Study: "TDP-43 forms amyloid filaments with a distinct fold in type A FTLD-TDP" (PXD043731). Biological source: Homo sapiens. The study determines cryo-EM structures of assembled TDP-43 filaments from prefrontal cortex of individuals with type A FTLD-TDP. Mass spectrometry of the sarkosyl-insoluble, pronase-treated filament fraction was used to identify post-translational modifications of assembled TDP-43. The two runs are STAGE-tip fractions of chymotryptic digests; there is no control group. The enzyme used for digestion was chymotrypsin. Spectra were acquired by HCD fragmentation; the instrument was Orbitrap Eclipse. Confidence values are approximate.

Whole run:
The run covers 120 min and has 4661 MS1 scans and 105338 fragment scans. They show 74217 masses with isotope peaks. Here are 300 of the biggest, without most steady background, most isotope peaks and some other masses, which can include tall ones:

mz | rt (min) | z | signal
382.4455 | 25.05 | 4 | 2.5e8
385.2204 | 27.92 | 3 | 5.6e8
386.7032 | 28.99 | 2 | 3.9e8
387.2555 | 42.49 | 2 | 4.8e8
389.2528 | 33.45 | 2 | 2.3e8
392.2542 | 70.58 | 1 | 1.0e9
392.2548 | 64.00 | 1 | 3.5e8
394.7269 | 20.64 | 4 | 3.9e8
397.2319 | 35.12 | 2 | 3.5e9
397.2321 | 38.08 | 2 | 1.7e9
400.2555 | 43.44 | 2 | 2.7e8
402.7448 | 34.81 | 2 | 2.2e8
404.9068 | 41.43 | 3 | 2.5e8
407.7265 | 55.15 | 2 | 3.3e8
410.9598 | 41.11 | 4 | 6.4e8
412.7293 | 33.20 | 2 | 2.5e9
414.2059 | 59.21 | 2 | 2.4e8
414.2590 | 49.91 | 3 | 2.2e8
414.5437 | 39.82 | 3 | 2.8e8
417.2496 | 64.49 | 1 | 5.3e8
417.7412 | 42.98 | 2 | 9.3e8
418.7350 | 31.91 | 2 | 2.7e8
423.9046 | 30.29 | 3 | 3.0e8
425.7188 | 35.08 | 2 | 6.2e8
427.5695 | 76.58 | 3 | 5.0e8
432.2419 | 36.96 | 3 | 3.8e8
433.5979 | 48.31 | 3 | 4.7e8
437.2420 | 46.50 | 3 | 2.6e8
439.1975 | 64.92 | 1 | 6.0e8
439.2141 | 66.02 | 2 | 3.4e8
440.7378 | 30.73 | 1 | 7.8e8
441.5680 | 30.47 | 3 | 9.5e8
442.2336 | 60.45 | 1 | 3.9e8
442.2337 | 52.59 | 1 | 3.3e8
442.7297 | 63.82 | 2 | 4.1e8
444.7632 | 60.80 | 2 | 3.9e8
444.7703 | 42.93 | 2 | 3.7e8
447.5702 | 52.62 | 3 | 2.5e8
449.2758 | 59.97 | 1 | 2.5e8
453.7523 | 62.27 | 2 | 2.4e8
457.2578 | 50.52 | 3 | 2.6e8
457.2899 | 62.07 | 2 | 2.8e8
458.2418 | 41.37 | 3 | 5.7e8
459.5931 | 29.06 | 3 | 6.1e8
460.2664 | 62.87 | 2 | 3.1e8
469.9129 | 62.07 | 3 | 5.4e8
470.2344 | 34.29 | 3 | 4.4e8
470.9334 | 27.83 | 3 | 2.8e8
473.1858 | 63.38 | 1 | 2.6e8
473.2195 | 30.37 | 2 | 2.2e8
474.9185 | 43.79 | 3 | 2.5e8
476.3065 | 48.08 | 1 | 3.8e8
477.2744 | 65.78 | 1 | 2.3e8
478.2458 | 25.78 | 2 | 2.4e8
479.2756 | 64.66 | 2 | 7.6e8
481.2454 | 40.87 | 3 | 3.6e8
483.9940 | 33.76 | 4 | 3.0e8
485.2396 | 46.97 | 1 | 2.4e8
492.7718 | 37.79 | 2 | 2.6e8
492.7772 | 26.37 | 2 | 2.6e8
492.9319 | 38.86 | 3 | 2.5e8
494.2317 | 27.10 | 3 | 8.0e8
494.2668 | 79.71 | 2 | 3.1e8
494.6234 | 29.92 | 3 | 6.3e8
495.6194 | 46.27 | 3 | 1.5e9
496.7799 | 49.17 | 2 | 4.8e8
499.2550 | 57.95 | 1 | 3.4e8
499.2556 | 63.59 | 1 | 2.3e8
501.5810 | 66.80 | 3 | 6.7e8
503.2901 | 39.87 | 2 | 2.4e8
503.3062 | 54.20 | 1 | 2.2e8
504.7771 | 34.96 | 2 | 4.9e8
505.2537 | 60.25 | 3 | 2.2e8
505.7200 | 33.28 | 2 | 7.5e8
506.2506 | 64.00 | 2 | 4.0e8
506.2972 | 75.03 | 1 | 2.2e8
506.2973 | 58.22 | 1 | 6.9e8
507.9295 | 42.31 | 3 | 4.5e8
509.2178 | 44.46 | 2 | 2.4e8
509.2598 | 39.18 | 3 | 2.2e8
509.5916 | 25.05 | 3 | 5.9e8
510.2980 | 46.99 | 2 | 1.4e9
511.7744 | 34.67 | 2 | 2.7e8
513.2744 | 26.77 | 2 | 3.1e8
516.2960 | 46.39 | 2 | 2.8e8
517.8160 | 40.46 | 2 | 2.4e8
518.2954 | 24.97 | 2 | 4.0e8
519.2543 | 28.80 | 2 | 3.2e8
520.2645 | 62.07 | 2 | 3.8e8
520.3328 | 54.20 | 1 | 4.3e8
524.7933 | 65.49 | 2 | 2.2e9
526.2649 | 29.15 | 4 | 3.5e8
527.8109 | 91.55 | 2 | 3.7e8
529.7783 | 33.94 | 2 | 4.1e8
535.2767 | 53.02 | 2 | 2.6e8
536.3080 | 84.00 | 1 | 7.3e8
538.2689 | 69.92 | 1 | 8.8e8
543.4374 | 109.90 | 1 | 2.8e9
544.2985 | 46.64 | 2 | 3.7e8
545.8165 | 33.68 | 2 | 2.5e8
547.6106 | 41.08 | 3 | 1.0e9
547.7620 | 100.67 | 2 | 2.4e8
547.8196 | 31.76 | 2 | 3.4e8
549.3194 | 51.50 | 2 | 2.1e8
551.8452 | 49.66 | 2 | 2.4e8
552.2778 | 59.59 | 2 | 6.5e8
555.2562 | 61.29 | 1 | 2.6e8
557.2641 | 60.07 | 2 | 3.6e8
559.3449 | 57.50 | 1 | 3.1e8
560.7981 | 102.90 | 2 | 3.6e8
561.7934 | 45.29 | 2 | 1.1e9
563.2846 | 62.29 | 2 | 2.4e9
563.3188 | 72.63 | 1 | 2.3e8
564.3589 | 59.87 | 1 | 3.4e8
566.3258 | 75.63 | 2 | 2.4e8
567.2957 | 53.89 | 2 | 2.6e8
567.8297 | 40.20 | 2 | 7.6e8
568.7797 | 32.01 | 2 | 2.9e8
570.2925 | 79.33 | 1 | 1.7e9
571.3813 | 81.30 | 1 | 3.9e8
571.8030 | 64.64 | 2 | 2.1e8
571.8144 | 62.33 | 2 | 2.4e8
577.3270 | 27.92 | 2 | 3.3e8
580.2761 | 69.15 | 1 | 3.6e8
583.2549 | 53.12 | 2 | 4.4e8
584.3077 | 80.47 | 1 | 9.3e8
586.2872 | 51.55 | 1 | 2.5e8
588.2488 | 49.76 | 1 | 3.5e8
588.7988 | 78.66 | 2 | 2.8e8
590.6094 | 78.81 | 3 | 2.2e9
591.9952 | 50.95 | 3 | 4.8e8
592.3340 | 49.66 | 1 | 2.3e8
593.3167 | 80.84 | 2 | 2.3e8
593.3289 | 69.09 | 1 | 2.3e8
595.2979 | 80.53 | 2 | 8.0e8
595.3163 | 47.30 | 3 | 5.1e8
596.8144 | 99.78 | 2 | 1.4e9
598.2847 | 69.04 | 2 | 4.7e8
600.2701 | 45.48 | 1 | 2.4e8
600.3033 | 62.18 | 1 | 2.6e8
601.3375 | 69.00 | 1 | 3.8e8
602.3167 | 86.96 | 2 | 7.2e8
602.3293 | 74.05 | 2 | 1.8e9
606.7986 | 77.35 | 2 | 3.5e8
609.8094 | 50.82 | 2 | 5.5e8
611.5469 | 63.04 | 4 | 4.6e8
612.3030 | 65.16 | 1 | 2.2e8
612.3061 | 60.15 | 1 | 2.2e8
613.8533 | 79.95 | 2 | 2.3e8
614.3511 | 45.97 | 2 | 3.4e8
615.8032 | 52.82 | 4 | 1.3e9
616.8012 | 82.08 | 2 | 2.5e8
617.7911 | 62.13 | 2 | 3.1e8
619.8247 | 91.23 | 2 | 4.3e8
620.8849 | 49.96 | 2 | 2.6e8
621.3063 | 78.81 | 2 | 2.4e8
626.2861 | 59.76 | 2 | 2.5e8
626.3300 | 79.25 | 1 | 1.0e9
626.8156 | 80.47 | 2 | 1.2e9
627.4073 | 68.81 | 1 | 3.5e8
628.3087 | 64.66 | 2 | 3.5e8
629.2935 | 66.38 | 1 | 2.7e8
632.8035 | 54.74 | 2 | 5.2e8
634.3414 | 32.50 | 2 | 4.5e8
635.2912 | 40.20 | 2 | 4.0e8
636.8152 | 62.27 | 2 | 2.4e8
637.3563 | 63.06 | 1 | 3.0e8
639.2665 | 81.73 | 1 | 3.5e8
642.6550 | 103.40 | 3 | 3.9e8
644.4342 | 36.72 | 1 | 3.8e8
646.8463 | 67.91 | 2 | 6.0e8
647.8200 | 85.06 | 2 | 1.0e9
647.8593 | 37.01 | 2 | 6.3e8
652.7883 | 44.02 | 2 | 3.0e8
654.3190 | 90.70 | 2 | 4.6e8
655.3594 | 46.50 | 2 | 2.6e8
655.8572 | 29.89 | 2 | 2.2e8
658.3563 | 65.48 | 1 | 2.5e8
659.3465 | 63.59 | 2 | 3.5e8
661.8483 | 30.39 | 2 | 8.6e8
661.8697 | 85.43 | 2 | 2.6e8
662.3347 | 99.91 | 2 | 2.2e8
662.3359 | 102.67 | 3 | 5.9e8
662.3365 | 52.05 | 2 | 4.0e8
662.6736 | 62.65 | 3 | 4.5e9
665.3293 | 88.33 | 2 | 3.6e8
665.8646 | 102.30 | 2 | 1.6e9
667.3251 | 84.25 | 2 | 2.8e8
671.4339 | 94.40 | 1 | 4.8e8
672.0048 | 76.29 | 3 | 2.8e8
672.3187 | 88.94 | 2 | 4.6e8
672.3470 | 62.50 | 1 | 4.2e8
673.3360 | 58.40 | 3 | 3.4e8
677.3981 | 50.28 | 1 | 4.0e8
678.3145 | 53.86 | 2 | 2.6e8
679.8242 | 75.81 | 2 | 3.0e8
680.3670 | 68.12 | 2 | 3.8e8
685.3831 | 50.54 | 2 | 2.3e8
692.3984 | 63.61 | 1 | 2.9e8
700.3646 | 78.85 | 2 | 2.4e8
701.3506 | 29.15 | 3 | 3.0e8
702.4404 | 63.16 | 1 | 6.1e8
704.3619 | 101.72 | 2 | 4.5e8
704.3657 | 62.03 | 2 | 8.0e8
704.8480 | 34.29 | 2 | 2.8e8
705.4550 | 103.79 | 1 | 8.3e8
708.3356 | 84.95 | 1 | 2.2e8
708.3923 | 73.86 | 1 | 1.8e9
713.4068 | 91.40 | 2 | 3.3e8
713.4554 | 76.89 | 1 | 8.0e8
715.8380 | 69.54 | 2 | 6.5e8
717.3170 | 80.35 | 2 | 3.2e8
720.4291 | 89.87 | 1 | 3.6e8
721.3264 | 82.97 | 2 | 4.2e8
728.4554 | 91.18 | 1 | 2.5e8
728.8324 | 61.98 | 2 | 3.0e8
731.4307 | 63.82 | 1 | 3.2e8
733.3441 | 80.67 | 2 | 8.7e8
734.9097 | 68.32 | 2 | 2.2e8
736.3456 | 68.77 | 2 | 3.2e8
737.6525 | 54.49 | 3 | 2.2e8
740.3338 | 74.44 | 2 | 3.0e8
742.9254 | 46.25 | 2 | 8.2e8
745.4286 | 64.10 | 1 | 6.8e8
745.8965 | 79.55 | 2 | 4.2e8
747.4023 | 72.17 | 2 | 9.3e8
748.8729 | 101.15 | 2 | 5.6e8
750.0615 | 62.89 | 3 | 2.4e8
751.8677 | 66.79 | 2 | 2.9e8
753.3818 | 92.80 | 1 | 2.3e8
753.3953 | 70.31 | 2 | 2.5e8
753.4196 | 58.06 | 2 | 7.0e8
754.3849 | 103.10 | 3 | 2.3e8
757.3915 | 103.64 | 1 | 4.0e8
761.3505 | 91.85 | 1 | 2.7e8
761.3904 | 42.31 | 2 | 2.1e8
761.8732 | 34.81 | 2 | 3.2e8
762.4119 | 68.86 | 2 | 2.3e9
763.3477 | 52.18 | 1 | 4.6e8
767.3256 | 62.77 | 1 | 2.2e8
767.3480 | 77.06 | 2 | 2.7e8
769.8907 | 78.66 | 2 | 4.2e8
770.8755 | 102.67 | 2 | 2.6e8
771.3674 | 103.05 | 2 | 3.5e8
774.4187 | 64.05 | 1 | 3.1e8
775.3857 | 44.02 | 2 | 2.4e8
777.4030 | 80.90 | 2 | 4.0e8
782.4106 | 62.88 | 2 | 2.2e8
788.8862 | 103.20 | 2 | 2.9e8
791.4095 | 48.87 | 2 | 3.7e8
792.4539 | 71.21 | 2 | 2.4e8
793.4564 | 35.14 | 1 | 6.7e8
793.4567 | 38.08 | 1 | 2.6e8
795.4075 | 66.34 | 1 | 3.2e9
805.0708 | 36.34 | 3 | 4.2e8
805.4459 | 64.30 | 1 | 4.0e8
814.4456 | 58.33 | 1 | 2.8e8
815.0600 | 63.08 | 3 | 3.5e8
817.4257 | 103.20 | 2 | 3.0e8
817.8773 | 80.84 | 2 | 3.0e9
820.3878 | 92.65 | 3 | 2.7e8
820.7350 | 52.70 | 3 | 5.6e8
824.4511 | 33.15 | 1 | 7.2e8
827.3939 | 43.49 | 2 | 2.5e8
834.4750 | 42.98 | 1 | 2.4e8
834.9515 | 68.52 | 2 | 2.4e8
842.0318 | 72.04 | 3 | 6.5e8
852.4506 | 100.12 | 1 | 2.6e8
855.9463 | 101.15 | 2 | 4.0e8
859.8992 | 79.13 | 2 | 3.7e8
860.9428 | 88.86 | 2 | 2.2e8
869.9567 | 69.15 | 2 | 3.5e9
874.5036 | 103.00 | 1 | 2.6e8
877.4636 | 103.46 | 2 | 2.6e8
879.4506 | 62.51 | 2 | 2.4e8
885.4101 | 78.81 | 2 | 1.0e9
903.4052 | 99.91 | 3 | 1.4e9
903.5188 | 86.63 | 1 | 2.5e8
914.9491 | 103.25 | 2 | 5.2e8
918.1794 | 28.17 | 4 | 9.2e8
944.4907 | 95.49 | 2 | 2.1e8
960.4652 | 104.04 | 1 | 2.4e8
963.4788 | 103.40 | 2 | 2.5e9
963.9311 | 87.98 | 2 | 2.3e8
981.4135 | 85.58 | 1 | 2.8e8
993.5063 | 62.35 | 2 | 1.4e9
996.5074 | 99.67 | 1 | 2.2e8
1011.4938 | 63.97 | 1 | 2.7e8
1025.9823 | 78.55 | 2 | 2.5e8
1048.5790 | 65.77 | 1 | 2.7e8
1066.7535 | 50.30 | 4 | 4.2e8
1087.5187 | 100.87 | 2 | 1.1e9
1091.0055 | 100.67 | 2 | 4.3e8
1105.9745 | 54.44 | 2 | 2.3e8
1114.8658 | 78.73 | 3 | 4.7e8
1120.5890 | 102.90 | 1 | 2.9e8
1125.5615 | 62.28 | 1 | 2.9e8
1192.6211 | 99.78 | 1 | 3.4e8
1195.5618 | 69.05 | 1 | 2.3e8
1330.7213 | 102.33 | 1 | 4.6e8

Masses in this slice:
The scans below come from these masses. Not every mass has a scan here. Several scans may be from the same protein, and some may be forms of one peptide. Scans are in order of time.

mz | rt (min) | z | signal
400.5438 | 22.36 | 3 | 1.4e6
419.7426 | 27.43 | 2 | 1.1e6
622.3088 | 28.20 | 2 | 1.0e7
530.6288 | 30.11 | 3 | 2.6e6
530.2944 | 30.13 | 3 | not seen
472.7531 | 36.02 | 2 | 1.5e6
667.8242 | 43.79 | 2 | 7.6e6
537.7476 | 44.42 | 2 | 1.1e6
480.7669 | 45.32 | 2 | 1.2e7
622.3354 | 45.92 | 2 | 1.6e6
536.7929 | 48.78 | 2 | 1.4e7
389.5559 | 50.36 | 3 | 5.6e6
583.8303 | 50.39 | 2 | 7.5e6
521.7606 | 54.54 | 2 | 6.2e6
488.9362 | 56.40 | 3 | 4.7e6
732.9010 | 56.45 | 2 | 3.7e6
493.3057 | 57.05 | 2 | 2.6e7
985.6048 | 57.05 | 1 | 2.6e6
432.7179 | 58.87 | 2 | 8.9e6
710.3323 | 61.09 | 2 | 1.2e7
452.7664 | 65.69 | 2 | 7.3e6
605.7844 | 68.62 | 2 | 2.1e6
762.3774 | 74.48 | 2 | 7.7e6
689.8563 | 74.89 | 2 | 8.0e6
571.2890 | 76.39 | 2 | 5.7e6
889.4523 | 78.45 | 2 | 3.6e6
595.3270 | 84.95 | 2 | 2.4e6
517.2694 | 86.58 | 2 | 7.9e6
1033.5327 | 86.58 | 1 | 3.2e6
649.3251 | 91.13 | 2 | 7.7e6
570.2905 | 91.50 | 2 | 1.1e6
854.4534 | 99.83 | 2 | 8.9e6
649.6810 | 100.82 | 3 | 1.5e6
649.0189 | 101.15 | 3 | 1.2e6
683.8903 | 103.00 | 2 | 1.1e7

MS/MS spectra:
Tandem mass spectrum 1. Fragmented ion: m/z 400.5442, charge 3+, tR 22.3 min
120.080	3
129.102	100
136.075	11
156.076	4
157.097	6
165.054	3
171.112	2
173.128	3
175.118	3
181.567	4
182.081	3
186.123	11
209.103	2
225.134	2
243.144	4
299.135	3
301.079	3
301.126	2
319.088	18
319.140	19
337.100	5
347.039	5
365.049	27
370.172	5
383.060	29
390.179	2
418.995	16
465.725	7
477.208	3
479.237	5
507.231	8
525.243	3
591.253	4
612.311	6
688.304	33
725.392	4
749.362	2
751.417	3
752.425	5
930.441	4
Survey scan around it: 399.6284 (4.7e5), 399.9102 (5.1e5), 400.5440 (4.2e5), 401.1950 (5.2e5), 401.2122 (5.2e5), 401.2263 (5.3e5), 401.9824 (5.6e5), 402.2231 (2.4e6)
Assignment: GVIGGKPNSAHY
ID confidence: 99%
From: Cysteine protease ATG4B (ATG4B, Q9Y4P1)
Fragment matches:
129.10 a2
136.08 Imm-Y
157.10 b2
171.11 IG internal
182.08 y1
186.12 GK internal
209.10 AH internal
243.14 GGK internal
299.14 PNS internal
301.13 y2-H2O
319.14 y2
370.17 PNSA internal
390.18 y3
465.73 y9^2
477.21 y4
507.23 PNSAH internal
591.25 y5
688.30 y6
930.44 y9

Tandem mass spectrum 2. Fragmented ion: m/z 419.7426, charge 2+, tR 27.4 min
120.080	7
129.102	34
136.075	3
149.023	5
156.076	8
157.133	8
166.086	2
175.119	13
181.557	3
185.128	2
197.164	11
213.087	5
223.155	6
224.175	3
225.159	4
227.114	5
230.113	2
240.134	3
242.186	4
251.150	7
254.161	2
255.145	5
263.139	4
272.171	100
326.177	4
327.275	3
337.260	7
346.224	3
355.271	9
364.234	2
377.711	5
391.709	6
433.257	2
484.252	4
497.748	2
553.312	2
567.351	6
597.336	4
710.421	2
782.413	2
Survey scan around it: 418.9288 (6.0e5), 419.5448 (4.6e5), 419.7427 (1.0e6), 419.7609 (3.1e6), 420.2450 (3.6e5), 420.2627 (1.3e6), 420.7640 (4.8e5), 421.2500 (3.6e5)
Assignment: ALTGAVVAH
ID confidence: 75%
From: E3 ubiquitin-protein ligase synoviolin (SYVN1, Q86TM6), if the peptide is right
Fragment matches:
156.08 y1
157.13 a2
185.13 b2
227.11 y2
553.31 y6

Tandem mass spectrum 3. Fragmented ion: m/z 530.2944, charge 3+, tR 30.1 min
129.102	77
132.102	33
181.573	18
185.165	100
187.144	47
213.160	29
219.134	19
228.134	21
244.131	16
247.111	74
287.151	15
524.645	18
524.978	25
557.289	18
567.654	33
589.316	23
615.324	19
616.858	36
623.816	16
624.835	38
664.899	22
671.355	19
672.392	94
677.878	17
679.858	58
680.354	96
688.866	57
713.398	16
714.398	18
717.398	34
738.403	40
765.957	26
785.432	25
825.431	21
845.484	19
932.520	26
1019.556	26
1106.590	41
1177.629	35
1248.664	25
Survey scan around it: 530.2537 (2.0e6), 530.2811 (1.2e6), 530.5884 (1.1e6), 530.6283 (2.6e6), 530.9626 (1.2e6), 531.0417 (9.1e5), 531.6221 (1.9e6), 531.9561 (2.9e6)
Assignment: IVQAASSSKERGGVSL
ID confidence: 99%
From: Histone H1.1 (H1-1, Q02539)
Fragment matches:
132.10 y1
185.17 a2
213.16 b2
219.13 y2
228.13 VQ internal
244.13 GVS internal
589.32 y12^2
624.84 y13^2
679.86 y14-H2O^2
680.35 y14-NH3^2
688.87 y14^2
717.40 y7
738.40 y15^2
845.48 y8
932.52 y9
1019.56 y10
1106.59 y11
1177.63 y12
1248.66 y13

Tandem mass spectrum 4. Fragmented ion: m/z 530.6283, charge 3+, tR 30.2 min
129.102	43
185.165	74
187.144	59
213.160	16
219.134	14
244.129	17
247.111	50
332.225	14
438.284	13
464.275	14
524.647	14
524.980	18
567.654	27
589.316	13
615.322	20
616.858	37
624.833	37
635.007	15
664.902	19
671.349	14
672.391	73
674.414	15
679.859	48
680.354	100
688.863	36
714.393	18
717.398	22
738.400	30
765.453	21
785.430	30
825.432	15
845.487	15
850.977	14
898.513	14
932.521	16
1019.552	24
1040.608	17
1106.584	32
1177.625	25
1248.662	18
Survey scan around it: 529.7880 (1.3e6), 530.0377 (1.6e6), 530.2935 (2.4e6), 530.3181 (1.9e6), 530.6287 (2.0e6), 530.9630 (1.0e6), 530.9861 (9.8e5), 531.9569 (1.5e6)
Assignment: IVQAASSSKERGGVSL at M+1
ID confidence: 99%
From: Histone H1.1 (H1-1, Q02539)
Fragment matches:
185.17 a2
213.16 b2
219.13 y2
244.13 GVS internal
589.32 y12^2
624.83 y13^2
679.86 y14-H2O^2
680.35 y14-NH3^2
688.86 y14^2
717.40 y7
738.40 y15^2
845.49 y8
932.52 y9
1019.55 y10
1106.58 y11
1177.63 y12
1248.66 y13

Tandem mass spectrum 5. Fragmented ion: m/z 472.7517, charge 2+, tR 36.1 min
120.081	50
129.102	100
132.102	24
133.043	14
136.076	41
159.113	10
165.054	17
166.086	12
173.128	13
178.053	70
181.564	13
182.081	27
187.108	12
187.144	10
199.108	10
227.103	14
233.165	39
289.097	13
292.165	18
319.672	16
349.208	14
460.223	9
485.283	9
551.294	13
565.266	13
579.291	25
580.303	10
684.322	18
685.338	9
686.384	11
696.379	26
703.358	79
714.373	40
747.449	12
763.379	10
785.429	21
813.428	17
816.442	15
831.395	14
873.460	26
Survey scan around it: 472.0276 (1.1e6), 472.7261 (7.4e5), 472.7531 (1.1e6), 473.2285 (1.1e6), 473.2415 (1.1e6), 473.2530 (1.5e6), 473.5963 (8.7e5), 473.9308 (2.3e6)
Assignment: AGISRPC(cam)AL
ID confidence: 99%
From: SH2 domain-containing protein 5 (SH2D5, Q6ZV89)
Fragment matches:
132.10 y1
133.04 Imm-C(cam)
460.22 y4
485.28 b5
685.34 y6-H2O
703.36 y6
816.44 y7
873.46 y8

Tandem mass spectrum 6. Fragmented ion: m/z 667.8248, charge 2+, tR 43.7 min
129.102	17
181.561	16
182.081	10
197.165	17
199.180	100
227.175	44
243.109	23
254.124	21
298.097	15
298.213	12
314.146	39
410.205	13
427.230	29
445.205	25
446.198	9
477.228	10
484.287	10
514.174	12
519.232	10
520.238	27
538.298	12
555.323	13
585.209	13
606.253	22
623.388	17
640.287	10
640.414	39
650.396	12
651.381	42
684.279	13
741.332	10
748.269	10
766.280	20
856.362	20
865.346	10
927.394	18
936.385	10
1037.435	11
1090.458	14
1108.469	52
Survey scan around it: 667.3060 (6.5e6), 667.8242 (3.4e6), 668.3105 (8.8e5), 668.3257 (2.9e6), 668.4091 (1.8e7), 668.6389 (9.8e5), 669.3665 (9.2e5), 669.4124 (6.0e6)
Assignment: IIATAVC(cam)HTDAY
ID confidence: 99%
From: Alcohol dehydrogenase class-3 (ADH5, P11766)
Fragment matches:
182.08 y1
199.18 a2
227.18 b2
298.21 b3
514.17 C(cam)HTD internal
606.25 y5
748.27 y6-H2O
766.28 y6
865.35 y7
936.39 y8
1037.44 y9
1090.46 y10-H2O
1108.47 y10

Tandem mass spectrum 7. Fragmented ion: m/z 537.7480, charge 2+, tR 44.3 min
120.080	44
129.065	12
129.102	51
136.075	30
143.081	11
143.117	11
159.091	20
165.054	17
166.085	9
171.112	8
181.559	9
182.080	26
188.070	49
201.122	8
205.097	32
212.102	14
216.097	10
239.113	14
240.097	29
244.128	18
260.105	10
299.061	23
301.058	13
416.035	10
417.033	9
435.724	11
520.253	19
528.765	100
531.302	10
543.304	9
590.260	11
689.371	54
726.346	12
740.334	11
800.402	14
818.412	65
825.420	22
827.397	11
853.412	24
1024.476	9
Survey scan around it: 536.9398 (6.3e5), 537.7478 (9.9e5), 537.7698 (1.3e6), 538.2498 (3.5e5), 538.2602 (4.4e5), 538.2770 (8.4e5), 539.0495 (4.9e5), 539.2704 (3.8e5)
Assignment: unidentified

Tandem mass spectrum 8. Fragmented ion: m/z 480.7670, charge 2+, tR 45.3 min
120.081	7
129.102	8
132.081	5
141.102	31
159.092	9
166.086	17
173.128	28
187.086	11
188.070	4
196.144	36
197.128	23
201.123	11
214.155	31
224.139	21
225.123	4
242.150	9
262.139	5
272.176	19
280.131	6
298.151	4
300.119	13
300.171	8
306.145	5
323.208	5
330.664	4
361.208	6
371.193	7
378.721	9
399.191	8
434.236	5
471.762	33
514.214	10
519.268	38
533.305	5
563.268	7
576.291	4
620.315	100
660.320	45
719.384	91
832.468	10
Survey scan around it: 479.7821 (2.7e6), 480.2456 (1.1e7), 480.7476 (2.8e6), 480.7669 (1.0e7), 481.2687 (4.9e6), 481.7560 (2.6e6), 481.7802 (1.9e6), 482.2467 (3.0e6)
Assignment: QLVTGRTW
ID confidence: 99%
From: Alcohol dehydrogenase class-3 (ADH5, P11766)
Fragment matches:
159.09 Imm-W
173.13 VT-CO internal
187.09 y1-H2O
201.12 VT internal
214.16 a2
224.14 b2-H2O
225.12 b2-NH3
242.15 b2
306.15 y2
323.21 b3-H2O
378.72 b7^2
471.76 parent-H2O^2
519.27 y4
620.32 y5
719.38 y6
832.47 y7

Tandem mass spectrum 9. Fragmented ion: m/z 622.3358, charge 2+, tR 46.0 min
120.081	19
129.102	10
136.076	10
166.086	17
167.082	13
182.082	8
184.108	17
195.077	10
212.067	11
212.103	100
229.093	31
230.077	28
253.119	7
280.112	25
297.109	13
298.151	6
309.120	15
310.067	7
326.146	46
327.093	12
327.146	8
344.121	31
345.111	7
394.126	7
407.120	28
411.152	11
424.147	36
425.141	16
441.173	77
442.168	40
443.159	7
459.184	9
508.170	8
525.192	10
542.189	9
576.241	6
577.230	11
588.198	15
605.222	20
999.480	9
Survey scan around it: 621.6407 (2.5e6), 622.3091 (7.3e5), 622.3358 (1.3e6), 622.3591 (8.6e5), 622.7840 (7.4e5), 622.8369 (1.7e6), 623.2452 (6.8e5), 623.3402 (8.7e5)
Assignment: DKLSANQQNIL
ID confidence: 60%
From: Transmembrane protein 33 (TMEM33, P57088), if the peptide is right
Fragment matches:
999.48 b9

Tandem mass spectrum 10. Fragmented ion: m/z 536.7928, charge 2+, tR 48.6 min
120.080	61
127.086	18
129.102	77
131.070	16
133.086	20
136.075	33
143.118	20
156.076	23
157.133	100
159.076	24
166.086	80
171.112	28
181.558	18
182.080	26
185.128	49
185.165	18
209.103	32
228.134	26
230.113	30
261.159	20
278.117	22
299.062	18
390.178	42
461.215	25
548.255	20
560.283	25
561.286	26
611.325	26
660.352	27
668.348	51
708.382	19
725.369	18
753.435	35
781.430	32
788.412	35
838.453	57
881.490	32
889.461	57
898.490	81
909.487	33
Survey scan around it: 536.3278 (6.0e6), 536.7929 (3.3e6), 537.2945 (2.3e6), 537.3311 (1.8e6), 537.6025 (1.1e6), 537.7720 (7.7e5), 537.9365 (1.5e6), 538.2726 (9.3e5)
Assignment: ALTGAVVAHAY
ID confidence: 99%
From: E3 ubiquitin-protein ligase synoviolin (SYVN1, Q86TM6)
Fragment matches:
136.08 Imm-Y
157.13 a2
182.08 y1
185.13 b2
228.13 GAV internal
230.11 TGA internal
390.18 y3
461.22 y4
560.28 y5

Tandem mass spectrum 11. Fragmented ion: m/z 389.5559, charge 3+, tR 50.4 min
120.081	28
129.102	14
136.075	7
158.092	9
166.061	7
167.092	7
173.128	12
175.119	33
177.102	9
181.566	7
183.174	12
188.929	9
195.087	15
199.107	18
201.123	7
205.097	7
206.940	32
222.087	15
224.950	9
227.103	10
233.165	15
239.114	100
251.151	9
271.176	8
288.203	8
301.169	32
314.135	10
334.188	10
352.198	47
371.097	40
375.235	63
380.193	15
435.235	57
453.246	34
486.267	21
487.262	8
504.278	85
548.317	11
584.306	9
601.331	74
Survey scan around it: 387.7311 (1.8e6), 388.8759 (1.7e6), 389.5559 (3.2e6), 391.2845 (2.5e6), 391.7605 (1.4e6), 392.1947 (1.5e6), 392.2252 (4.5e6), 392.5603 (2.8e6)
Assignment: THITIPESLR
ID confidence: 99%
From: Toll-interacting protein (TOLLIP, Q9H0E2)
Fragment matches:
158.09 y1-NH3
173.13 SL-CO internal
175.12 y1
199.11 PE-CO internal
201.12 SL internal
227.10 PE internal
239.11 b2
251.15 HI internal
271.18 y2-NH3
288.20 y2
301.17 y5^2
314.14 PES internal
334.19 b3-H2O
352.20 b3
375.24 y3
435.24 b4-H2O
453.25 b4
486.27 y4-H2O
504.28 y4
548.32 b5-H2O
584.31 y5-NH3
601.33 y5

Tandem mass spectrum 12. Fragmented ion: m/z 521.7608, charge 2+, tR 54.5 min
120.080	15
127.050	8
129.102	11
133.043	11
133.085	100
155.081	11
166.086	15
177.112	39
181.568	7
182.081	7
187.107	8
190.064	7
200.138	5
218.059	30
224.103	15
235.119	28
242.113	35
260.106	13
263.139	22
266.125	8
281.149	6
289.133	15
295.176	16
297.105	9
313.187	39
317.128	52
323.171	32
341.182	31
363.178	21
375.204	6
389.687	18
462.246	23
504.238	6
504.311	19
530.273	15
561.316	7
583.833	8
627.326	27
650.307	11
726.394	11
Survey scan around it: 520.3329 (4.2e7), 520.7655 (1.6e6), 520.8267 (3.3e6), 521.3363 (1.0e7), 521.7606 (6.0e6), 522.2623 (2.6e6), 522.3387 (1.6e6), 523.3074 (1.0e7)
Assignment: C(cam)GVVPHQVF
ID confidence: 99%
From: SH2 domain-containing protein 5 (SH2D5, Q6ZV89)
Fragment matches:
120.08 Imm-F
133.04 a1
166.09 y1
190.06 a2
218.06 b2
289.13 a3
317.13 b3
363.18 PHQ internal
375.20 y3-H2O
389.69 b7^2
462.25 VPHQ internal
530.27 y4
627.33 y5
650.31 b6
726.39 y6

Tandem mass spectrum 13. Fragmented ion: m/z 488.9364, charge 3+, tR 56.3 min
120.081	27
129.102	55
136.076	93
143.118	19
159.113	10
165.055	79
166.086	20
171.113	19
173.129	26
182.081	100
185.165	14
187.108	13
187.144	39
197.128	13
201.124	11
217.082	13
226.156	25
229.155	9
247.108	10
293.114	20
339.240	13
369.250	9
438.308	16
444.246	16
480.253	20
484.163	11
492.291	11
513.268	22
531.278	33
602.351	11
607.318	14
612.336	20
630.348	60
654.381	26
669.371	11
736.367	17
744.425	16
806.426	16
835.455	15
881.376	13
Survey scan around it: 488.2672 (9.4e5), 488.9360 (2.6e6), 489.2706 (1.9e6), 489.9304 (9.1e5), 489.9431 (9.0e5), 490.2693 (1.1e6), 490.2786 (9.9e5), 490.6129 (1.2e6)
Assignment: KSVESVPKLVSEY
ID confidence: 90%
From: Alcohol dehydrogenase class-3 (ADH5, P11766)
Fragment matches:
136.08 Imm-Y
182.08 y1
293.11 y2-H2O
339.24 PKL internal
438.31 VPKL internal
444.25 b4
513.27 b5-H2O
531.28 b5
602.35 a6
612.34 b6-H2O
630.35 b6
654.38 PKLVSE internal
835.46 y7

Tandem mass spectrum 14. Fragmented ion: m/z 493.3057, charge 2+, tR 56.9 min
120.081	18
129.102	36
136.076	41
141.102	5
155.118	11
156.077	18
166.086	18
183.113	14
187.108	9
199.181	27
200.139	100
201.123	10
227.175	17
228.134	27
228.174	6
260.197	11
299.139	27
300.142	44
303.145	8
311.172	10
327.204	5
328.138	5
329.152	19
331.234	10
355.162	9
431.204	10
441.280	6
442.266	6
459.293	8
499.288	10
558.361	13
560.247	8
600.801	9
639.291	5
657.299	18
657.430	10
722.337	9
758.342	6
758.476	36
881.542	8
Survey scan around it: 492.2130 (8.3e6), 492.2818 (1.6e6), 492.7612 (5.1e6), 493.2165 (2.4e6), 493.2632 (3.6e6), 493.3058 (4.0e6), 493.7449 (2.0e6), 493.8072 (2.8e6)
Assignment: NITVVQAKL
ID confidence: 99%
From: Toll-interacting protein (TOLLIP, Q9H0E2)
Fragment matches:
200.14 a2
228.13 b2
260.20 y2
311.17 b3-H2O
327.20 VVQ internal
331.23 y3
441.28 y4-H2O
442.27 y4-NH3
459.29 y4
558.36 y5
657.43 y6
758.48 y7

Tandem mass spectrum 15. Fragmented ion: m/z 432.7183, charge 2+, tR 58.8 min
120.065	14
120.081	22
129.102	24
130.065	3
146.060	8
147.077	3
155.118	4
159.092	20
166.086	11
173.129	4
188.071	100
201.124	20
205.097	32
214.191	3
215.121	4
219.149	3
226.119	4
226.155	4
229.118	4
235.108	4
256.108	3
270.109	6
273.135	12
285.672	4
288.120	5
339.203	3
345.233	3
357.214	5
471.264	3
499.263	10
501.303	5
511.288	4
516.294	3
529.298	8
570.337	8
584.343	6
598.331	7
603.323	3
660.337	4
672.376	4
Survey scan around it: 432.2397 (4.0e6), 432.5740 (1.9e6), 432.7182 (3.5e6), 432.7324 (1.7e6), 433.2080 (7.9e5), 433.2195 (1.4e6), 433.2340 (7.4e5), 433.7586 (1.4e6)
Assignment: KLDTAMW
ID confidence: 95%
From: Transmembrane protein 33 (TMEM33, P57088)
Fragment matches:
159.09 Imm-W
205.10 y1
214.19 a2
339.20 b3-H2O
357.21 b3
501.30 a5
511.29 b5-H2O
529.30 b5
660.34 b6

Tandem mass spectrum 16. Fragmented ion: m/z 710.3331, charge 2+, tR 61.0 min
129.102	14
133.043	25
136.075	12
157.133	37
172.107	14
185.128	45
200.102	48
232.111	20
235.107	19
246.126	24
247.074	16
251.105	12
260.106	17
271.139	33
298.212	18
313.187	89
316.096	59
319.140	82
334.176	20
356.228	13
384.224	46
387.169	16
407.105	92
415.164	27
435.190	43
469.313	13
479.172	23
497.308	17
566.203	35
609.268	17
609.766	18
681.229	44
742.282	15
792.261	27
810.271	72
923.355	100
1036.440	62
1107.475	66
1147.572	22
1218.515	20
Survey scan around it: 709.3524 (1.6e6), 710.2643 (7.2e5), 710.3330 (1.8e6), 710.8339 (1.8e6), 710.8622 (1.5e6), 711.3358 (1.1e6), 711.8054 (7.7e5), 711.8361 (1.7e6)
Assignment: LAQALLEDSC(cam)HY
ID confidence: 99%
From: Transmembrane protein 33 (TMEM33, P57088)
Fragment matches:
133.04 Imm-C(cam)
136.08 Imm-Y
157.13 a2
172.11 AQ-CO internal
185.13 b2
200.10 AQ internal
271.14 AQA internal
298.21 ALL internal
313.19 b3
319.14 y2
356.23 a4
384.22 b4
469.31 a5
479.17 y3
497.31 b5
566.20 y4
609.27 y10-H2O^2
609.77 y10-H2O^2 M+1
681.23 y5
792.26 y6-H2O
810.27 y6
923.36 y7
1036.44 y8
1107.48 y9
1218.52 y10-NH3

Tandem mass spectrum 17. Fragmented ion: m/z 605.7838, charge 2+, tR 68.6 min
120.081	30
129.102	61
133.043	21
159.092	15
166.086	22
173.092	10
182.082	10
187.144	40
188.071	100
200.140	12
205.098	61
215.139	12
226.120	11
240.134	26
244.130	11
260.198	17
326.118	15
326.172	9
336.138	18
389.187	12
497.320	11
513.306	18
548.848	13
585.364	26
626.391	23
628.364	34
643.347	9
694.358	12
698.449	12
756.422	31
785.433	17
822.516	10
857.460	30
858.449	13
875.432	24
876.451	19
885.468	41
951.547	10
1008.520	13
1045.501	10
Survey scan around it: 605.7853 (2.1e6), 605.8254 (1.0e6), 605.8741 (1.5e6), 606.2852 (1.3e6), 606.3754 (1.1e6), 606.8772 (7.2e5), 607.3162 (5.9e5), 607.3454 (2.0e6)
Assignment: LRNLMQEC(cam)F
ID confidence: 85%
Fragment matches:
120.08 Imm-F
133.04 Imm-C(cam)
166.09 y1
326.12 y2
497.32 b4
628.36 b5
756.42 b6
885.47 b7
1045.50 b8

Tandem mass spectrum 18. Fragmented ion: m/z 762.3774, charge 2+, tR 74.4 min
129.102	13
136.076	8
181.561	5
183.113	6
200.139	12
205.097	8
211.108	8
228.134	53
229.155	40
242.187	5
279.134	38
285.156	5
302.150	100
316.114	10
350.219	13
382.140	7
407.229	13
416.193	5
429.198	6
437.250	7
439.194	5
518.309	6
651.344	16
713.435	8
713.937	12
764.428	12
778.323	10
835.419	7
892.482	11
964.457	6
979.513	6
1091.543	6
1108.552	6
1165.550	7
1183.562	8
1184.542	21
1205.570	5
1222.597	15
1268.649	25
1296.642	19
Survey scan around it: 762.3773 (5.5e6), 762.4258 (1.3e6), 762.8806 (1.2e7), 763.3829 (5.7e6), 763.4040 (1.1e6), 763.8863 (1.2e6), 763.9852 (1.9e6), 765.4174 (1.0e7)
Assignment: VLHSVDLQSENPW
ID confidence: 99%
From: E3 ubiquitin-protein ligase synoviolin (SYVN1, Q86TM6)
Fragment matches:
205.10 y1
302.15 y2
350.22 b3
416.19 y3
437.25 b4
439.19 HSVD internal
518.31 b5-H2O
651.34 b6
764.43 b7
892.48 b8
979.51 b9
1091.54 b10-NH3
1108.55 b10
1205.57 b11-NH3
1222.60 b11

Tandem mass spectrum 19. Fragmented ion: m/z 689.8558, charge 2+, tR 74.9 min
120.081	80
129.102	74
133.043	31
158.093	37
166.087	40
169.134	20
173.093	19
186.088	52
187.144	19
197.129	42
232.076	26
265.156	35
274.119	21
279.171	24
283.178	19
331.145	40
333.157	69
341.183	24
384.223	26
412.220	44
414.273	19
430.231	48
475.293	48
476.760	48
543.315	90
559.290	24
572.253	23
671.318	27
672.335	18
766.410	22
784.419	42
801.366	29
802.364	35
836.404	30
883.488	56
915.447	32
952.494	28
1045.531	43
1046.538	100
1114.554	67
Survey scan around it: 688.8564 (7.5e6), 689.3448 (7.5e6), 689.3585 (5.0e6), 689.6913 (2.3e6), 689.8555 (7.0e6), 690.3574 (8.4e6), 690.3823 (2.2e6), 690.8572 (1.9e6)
Assignment: TAKLEPGSVC(cam)AVF
ID confidence: 99%
From: Alcohol dehydrogenase class-3 (ADH5, P11766)
Fragment matches:
120.08 Imm-F
133.04 Imm-C(cam)
166.09 y1
173.09 b2
265.16 y2
283.18 b3-H2O
331.15 VC(cam)A internal
341.18 PGSV internal
414.27 b4
543.32 b5
572.25 PGSVC(cam)A internal
766.41 b8-H2O
784.42 b8
836.40 y8
883.49 b9
1114.55 b11

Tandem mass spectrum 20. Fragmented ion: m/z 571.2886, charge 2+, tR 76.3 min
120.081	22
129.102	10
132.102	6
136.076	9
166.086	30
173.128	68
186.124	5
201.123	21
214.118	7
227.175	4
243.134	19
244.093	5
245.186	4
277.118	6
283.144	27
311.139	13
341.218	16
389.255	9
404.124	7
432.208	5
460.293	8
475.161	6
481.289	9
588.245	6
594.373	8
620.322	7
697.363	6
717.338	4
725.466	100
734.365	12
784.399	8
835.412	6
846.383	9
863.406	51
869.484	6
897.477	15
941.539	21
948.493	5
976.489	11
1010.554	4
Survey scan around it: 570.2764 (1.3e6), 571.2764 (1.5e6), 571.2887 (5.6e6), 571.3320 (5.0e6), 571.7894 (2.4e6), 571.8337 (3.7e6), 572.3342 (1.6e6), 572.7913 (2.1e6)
Assignment: KFIAC(cam)NEIF
ID confidence: 99%
From: Transmembrane protein 33 (TMEM33, P57088)
Fragment matches:
120.08 Imm-F
166.09 y1
389.26 b3
404.12 C(cam)NE internal
432.21 b7^2
460.29 b4
475.16 AC(cam)NE internal
620.32 b5
717.34 b6-NH3
734.37 b6
835.41 a7
846.38 b7-NH3
863.41 b7
948.49 a8
976.49 b8

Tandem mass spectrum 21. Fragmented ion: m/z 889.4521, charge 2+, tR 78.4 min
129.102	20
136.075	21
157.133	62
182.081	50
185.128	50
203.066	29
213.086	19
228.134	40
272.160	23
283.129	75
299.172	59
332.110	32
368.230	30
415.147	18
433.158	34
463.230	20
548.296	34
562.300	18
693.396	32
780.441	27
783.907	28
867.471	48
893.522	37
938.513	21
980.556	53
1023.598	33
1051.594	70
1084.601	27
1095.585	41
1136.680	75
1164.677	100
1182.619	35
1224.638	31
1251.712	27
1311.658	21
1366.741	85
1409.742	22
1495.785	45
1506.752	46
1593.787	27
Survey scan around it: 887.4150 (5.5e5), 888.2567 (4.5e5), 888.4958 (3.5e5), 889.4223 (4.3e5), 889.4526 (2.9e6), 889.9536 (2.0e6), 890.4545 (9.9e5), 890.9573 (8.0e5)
Assignment: AISPGGVREALISDETY
ID confidence: 99%
From: DGAT1/2-independent enzyme synthesizing storage lipids (TMEM68, Q96MH6)
Fragment matches:
136.08 Imm-Y
157.13 a2
182.08 y1
185.13 b2
203.07 SD internal
272.16 b3
283.13 y2
332.11 SDE internal
433.16 SDET internal
867.47 b9
938.51 b10
1023.60 a11
1051.59 b11
1136.68 a12
1164.68 b12
1251.71 b13
1366.74 b14
1495.79 b15
1506.75 y14
1593.79 y15

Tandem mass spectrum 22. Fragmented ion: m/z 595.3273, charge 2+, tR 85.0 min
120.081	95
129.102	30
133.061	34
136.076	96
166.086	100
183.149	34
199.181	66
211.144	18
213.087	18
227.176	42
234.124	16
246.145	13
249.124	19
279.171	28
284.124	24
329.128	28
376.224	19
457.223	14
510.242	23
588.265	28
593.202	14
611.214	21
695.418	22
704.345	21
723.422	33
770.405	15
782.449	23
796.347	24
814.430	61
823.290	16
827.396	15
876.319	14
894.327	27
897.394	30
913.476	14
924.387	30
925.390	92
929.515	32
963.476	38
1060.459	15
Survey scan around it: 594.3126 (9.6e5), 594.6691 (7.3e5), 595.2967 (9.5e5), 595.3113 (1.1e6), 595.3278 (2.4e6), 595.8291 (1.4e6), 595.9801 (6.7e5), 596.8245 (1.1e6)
Assignment: IIMKPAC(cam)PLF
ID confidence: 80%
Other candidates: LLDGLSSQPLF (prob. 15%)
Another sequence also explains some of the peaks.
From: Transmembrane protein 33 (TMEM33, P57088), if the peptide is right
Fragment matches under the best match:
120.08 Imm-F
166.09 y1
199.18 a2
227.18 b2
279.17 y2
329.13 PAC(cam) internal
376.22 y3
457.22 KPAC(cam) internal
704.35 y6
814.43 b7
963.48 y8

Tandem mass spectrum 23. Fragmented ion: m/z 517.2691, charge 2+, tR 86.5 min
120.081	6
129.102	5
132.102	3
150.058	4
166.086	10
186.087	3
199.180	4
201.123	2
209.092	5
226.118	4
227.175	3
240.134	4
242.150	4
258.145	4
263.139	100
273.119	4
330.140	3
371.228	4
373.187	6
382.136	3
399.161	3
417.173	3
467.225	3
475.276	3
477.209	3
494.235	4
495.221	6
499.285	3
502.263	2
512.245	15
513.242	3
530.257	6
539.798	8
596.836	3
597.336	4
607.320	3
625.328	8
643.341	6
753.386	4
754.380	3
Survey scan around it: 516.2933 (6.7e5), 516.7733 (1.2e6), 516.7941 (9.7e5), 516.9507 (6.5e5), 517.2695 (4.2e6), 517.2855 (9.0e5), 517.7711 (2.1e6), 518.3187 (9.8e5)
Assignment: SGQGSLLQPF
ID confidence: 99%
From: Transmembrane protein 33 (TMEM33, P57088)
Fragment matches:
120.08 Imm-F
166.09 y1
186.09 GQ internal
199.18 LL-CO internal
201.12 SL internal
226.12 QP internal
227.18 LL internal
240.13 GSL-H2O internal
242.15 LQ internal
258.15 GSL internal
263.14 y2
273.12 b3
330.14 b4
371.23 GSLL internal
373.19 y3-H2O
399.16 b5-H2O
417.17 b5
502.26 a6
512.25 b6-H2O
530.26 b6
625.33 b7-H2O
643.34 b7
753.39 b8-H2O
754.38 b8-NH3

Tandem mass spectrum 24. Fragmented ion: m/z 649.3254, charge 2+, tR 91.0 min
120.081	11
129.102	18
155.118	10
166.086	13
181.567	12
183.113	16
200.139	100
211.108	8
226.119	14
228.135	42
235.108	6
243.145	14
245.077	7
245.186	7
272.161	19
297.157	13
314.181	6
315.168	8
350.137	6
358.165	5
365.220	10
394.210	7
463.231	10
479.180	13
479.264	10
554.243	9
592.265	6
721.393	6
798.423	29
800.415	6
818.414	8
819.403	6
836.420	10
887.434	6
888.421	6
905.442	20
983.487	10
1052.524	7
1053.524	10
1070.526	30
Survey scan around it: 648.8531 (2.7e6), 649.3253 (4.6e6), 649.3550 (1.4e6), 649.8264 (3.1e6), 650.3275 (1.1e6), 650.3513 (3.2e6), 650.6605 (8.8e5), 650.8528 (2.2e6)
Assignment: NLSFDEINKAF
ID confidence: 99%
From: Alcohol dehydrogenase class-3 (ADH5, P11766)
Fragment matches:
120.08 Imm-F
166.09 y1
200.14 a2
211.11 b2-NH3
228.14 b2
235.11 SF internal
243.15 NK internal
245.08 DE internal
297.16 b3-H2O
315.17 b3
350.14 SFD internal
358.17 DEI internal
365.22 y3
479.18 SFDE internal
479.26 y4
721.39 y6
818.41 y7-H2O
819.40 b7
836.42 y7
983.49 y8
1052.52 y9-H2O
1070.53 y9

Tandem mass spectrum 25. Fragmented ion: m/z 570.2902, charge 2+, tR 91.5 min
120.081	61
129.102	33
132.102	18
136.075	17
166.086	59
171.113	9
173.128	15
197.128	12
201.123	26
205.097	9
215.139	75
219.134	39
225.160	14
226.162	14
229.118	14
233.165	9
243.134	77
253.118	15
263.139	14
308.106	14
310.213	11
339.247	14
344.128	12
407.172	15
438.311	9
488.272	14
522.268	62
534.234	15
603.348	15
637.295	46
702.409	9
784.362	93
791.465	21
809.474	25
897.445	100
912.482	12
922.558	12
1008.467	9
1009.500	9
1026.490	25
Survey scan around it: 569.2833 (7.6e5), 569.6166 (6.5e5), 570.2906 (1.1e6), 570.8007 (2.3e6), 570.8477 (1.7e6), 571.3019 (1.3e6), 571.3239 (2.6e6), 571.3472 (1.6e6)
Assignment: LEIFDERAF
ID confidence: 99%
From: Toll-interacting protein (TOLLIP, Q9H0E2)
Fragment matches:
120.08 Imm-F
166.09 y1
215.14 a2
243.13 b2
522.27 y4
637.30 y5
784.36 y6
897.45 y7
1026.49 y8

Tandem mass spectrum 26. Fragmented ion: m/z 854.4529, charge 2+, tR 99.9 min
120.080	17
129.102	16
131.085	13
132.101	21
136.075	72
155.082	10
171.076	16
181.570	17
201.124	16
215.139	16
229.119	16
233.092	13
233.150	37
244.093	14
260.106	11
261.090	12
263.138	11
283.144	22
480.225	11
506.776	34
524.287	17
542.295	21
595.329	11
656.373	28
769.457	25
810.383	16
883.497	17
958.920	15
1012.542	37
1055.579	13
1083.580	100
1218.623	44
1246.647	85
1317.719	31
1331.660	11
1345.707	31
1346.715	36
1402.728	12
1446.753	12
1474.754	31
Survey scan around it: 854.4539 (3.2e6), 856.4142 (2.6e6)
Assignment: RLGLTDINEAYVETL at M+1
ID confidence: 99%
From: Cysteine protease ATG4B (ATG4B, Q9Y4P1)
Fragment matches:
132.10 y1
136.08 Imm-Y
201.12 DI-CO internal
215.14 y2-H2O
229.12 DI internal
233.15 y2
244.09 NE internal
263.14 YV internal
506.78 b9^2
542.30 b10^2
656.37 b6
769.46 b7
883.50 b8
1012.54 b9
1055.58 a10
1083.58 b10
1246.65 b11
1317.72 a12
1345.71 b12
1346.72 b12 M+1
1446.75 a13
1474.75 b13

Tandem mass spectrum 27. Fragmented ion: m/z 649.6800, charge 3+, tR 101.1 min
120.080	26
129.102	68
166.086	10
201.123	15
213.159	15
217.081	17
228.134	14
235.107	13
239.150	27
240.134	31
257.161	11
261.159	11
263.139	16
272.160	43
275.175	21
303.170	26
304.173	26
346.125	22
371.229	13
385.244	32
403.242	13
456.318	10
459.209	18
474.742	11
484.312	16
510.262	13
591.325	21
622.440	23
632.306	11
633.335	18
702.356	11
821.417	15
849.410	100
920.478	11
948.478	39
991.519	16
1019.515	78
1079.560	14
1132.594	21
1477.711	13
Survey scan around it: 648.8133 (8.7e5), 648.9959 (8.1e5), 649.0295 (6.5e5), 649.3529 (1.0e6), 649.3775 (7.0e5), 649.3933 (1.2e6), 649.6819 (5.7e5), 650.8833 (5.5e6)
Assignment: GVSVVVGVAASGEEIATRPF at M+2
ID confidence: 55%
Other candidates: GLGRSSISPTASLTQNRTT (prob. 10%)
Another sequence also explains some of the peaks.
From: Alcohol dehydrogenase class-3 (ADH5, P11766), if the peptide is right
Fragment matches under the best match:
120.08 Imm-F
129.10 a2
166.09 y1
228.13 GVA internal
263.14 y2
385.24 VSVV internal
510.26 y9^2
591.33 y5
1019.52 y9

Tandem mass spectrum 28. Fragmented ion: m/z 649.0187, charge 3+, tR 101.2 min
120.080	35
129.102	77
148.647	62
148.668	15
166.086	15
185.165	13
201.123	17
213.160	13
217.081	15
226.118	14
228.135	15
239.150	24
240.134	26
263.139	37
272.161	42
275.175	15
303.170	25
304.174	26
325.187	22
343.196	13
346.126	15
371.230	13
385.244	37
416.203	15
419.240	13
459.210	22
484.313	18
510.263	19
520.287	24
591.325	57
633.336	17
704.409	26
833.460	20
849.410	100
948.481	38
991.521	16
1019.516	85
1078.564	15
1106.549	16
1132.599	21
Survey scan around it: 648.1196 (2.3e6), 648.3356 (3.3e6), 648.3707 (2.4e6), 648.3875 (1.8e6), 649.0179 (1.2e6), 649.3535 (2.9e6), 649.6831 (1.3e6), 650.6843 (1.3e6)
Assignment: GVSVVVGVAASGEEIATRPF
ID confidence: 99%
From: Alcohol dehydrogenase class-3 (ADH5, P11766)
Fragment matches:
120.08 Imm-F
129.10 a2
166.09 y1
226.12 b3-H2O
228.14 GVA internal
263.14 y2
325.19 b4-H2O
343.20 b4
385.24 VSVV internal
419.24 y3
510.26 y9^2
520.29 y4
591.33 y5
704.41 y6
1019.52 y9
1106.55 y10

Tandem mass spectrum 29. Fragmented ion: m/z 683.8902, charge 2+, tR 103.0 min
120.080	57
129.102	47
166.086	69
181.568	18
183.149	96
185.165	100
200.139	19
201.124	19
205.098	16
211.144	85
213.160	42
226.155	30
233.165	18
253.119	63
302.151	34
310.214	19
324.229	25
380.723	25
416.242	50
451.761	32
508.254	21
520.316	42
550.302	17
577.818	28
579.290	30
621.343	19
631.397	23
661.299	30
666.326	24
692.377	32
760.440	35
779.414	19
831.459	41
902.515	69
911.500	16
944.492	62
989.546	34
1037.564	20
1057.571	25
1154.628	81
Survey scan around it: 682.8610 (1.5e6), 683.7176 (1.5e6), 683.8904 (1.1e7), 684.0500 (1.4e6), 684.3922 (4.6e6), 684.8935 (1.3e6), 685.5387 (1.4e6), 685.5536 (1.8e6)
Assignment: VLPLLGLHEAASF
ID confidence: 99%
From: Transmembrane protein 33 (TMEM33, P57088)
Fragment matches:
120.08 Imm-F
166.09 y1
185.17 a2
213.16 b2
253.12 y2
310.21 b3
324.23 LPL internal
577.82 y11^2
631.40 PLLGLH internal
661.30 y6
944.49 y9
1057.57 y10
1154.63 y11

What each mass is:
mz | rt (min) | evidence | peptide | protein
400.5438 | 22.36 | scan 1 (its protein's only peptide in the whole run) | GVIGGKPNSAHY | ATG4B (rests on one peptide)
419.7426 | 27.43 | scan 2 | ALTGAVVAH (uncertain) | SYVN1, if the peptide is right
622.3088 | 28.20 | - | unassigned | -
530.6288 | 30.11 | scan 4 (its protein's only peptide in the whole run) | IVQAASSSKERGGVSL at M+1 | H1-1 (rests on one peptide)
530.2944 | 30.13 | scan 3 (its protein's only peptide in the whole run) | IVQAASSSKERGGVSL | H1-1 (rests on one peptide)
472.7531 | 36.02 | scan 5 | AGISRPC(cam)AL | SH2D5
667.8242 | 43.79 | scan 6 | IIATAVC(cam)HTDAY | ADH5
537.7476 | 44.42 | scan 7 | unassigned | -
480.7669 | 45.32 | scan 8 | QLVTGRTW | ADH5
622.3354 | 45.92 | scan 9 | DKLSANQQNIL (uncertain) | TMEM33, if the peptide is right
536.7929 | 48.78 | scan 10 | ALTGAVVAHAY | SYVN1
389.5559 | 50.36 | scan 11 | THITIPESLR | TOLLIP
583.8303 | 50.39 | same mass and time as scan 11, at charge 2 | THITIPESLR | TOLLIP
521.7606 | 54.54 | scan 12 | C(cam)GVVPHQVF | SH2D5
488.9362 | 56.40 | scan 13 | KSVESVPKLVSEY | ADH5
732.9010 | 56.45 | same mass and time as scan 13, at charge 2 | KSVESVPKLVSEY | ADH5
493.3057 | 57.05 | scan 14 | NITVVQAKL | TOLLIP
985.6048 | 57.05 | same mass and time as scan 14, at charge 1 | NITVVQAKL | TOLLIP
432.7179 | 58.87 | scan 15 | KLDTAMW | TMEM33
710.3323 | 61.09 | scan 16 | LAQALLEDSC(cam)HY | TMEM33
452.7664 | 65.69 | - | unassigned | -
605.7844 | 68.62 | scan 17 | LRNLMQEC(cam)F | -
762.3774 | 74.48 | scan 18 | VLHSVDLQSENPW | SYVN1
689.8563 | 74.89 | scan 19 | TAKLEPGSVC(cam)AVF | ADH5
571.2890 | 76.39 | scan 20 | KFIAC(cam)NEIF | TMEM33
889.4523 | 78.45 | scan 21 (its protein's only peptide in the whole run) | AISPGGVREALISDETY | TMEM68 (rests on one peptide)
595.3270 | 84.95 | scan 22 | IIMKPAC(cam)PLF (uncertain) | TMEM33, if the peptide is right
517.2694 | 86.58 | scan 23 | SGQGSLLQPF | TMEM33
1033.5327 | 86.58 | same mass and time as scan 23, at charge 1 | SGQGSLLQPF | TMEM33
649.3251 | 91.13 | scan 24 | NLSFDEINKAF | ADH5
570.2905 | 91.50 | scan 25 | LEIFDERAF | TOLLIP
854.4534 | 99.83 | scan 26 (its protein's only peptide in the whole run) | RLGLTDINEAYVETL at M+1 | ATG4B (rests on one peptide)
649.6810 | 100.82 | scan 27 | GVSVVVGVAASGEEIATRPF at M+2 (uncertain) | ADH5, if the peptide is right
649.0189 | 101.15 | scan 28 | GVSVVVGVAASGEEIATRPF | ADH5
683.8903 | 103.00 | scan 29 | VLPLLGLHEAASF | TMEM33

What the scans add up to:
- Scans 1 and 26: 2 peptides of Cysteine protease ATG4B (ATG4B, Q9Y4P1). These scans cover residues 229-243 and 254-265 of its 393 residues.
- Scans 5 and 12: 2 peptides of SH2 domain-containing protein 5 (SH2D5, Q6ZV89). These scans cover residues 299-307 and 338-346 of its 423 residues.
- Scans 6, 8, 13, 19, 24 and 28: 6 peptides of Alcohol dehydrogenase class-3 (ADH5, P11766). These scans cover residues 39-50, 186-198, 287-314, 323-335 and 349-359 of its 374 residues. Scan 27 may belong here too.
- Scans 10 and 18: 2 peptides of E3 ubiquitin-protein ligase synoviolin (SYVN1, Q86TM6). These scans cover residues 13-23 and 193-205 of its 617 residues. Scan 2 may belong here too.
- Scans 11, 14 and 25: 3 peptides of Toll-interacting protein (TOLLIP, Q9H0E2). These scans cover residues 56-64, 117-125 and 134-143 of its 274 residues.
- Scans 15, 16, 20, 23 and 29: 5 peptides of Transmembrane protein 33 (TMEM33, P57088). These scans cover residues 22-28, 42-54, 84-95, 158-166 and 177-186 of its 247 residues. Scans 9 and 22 may belong here too.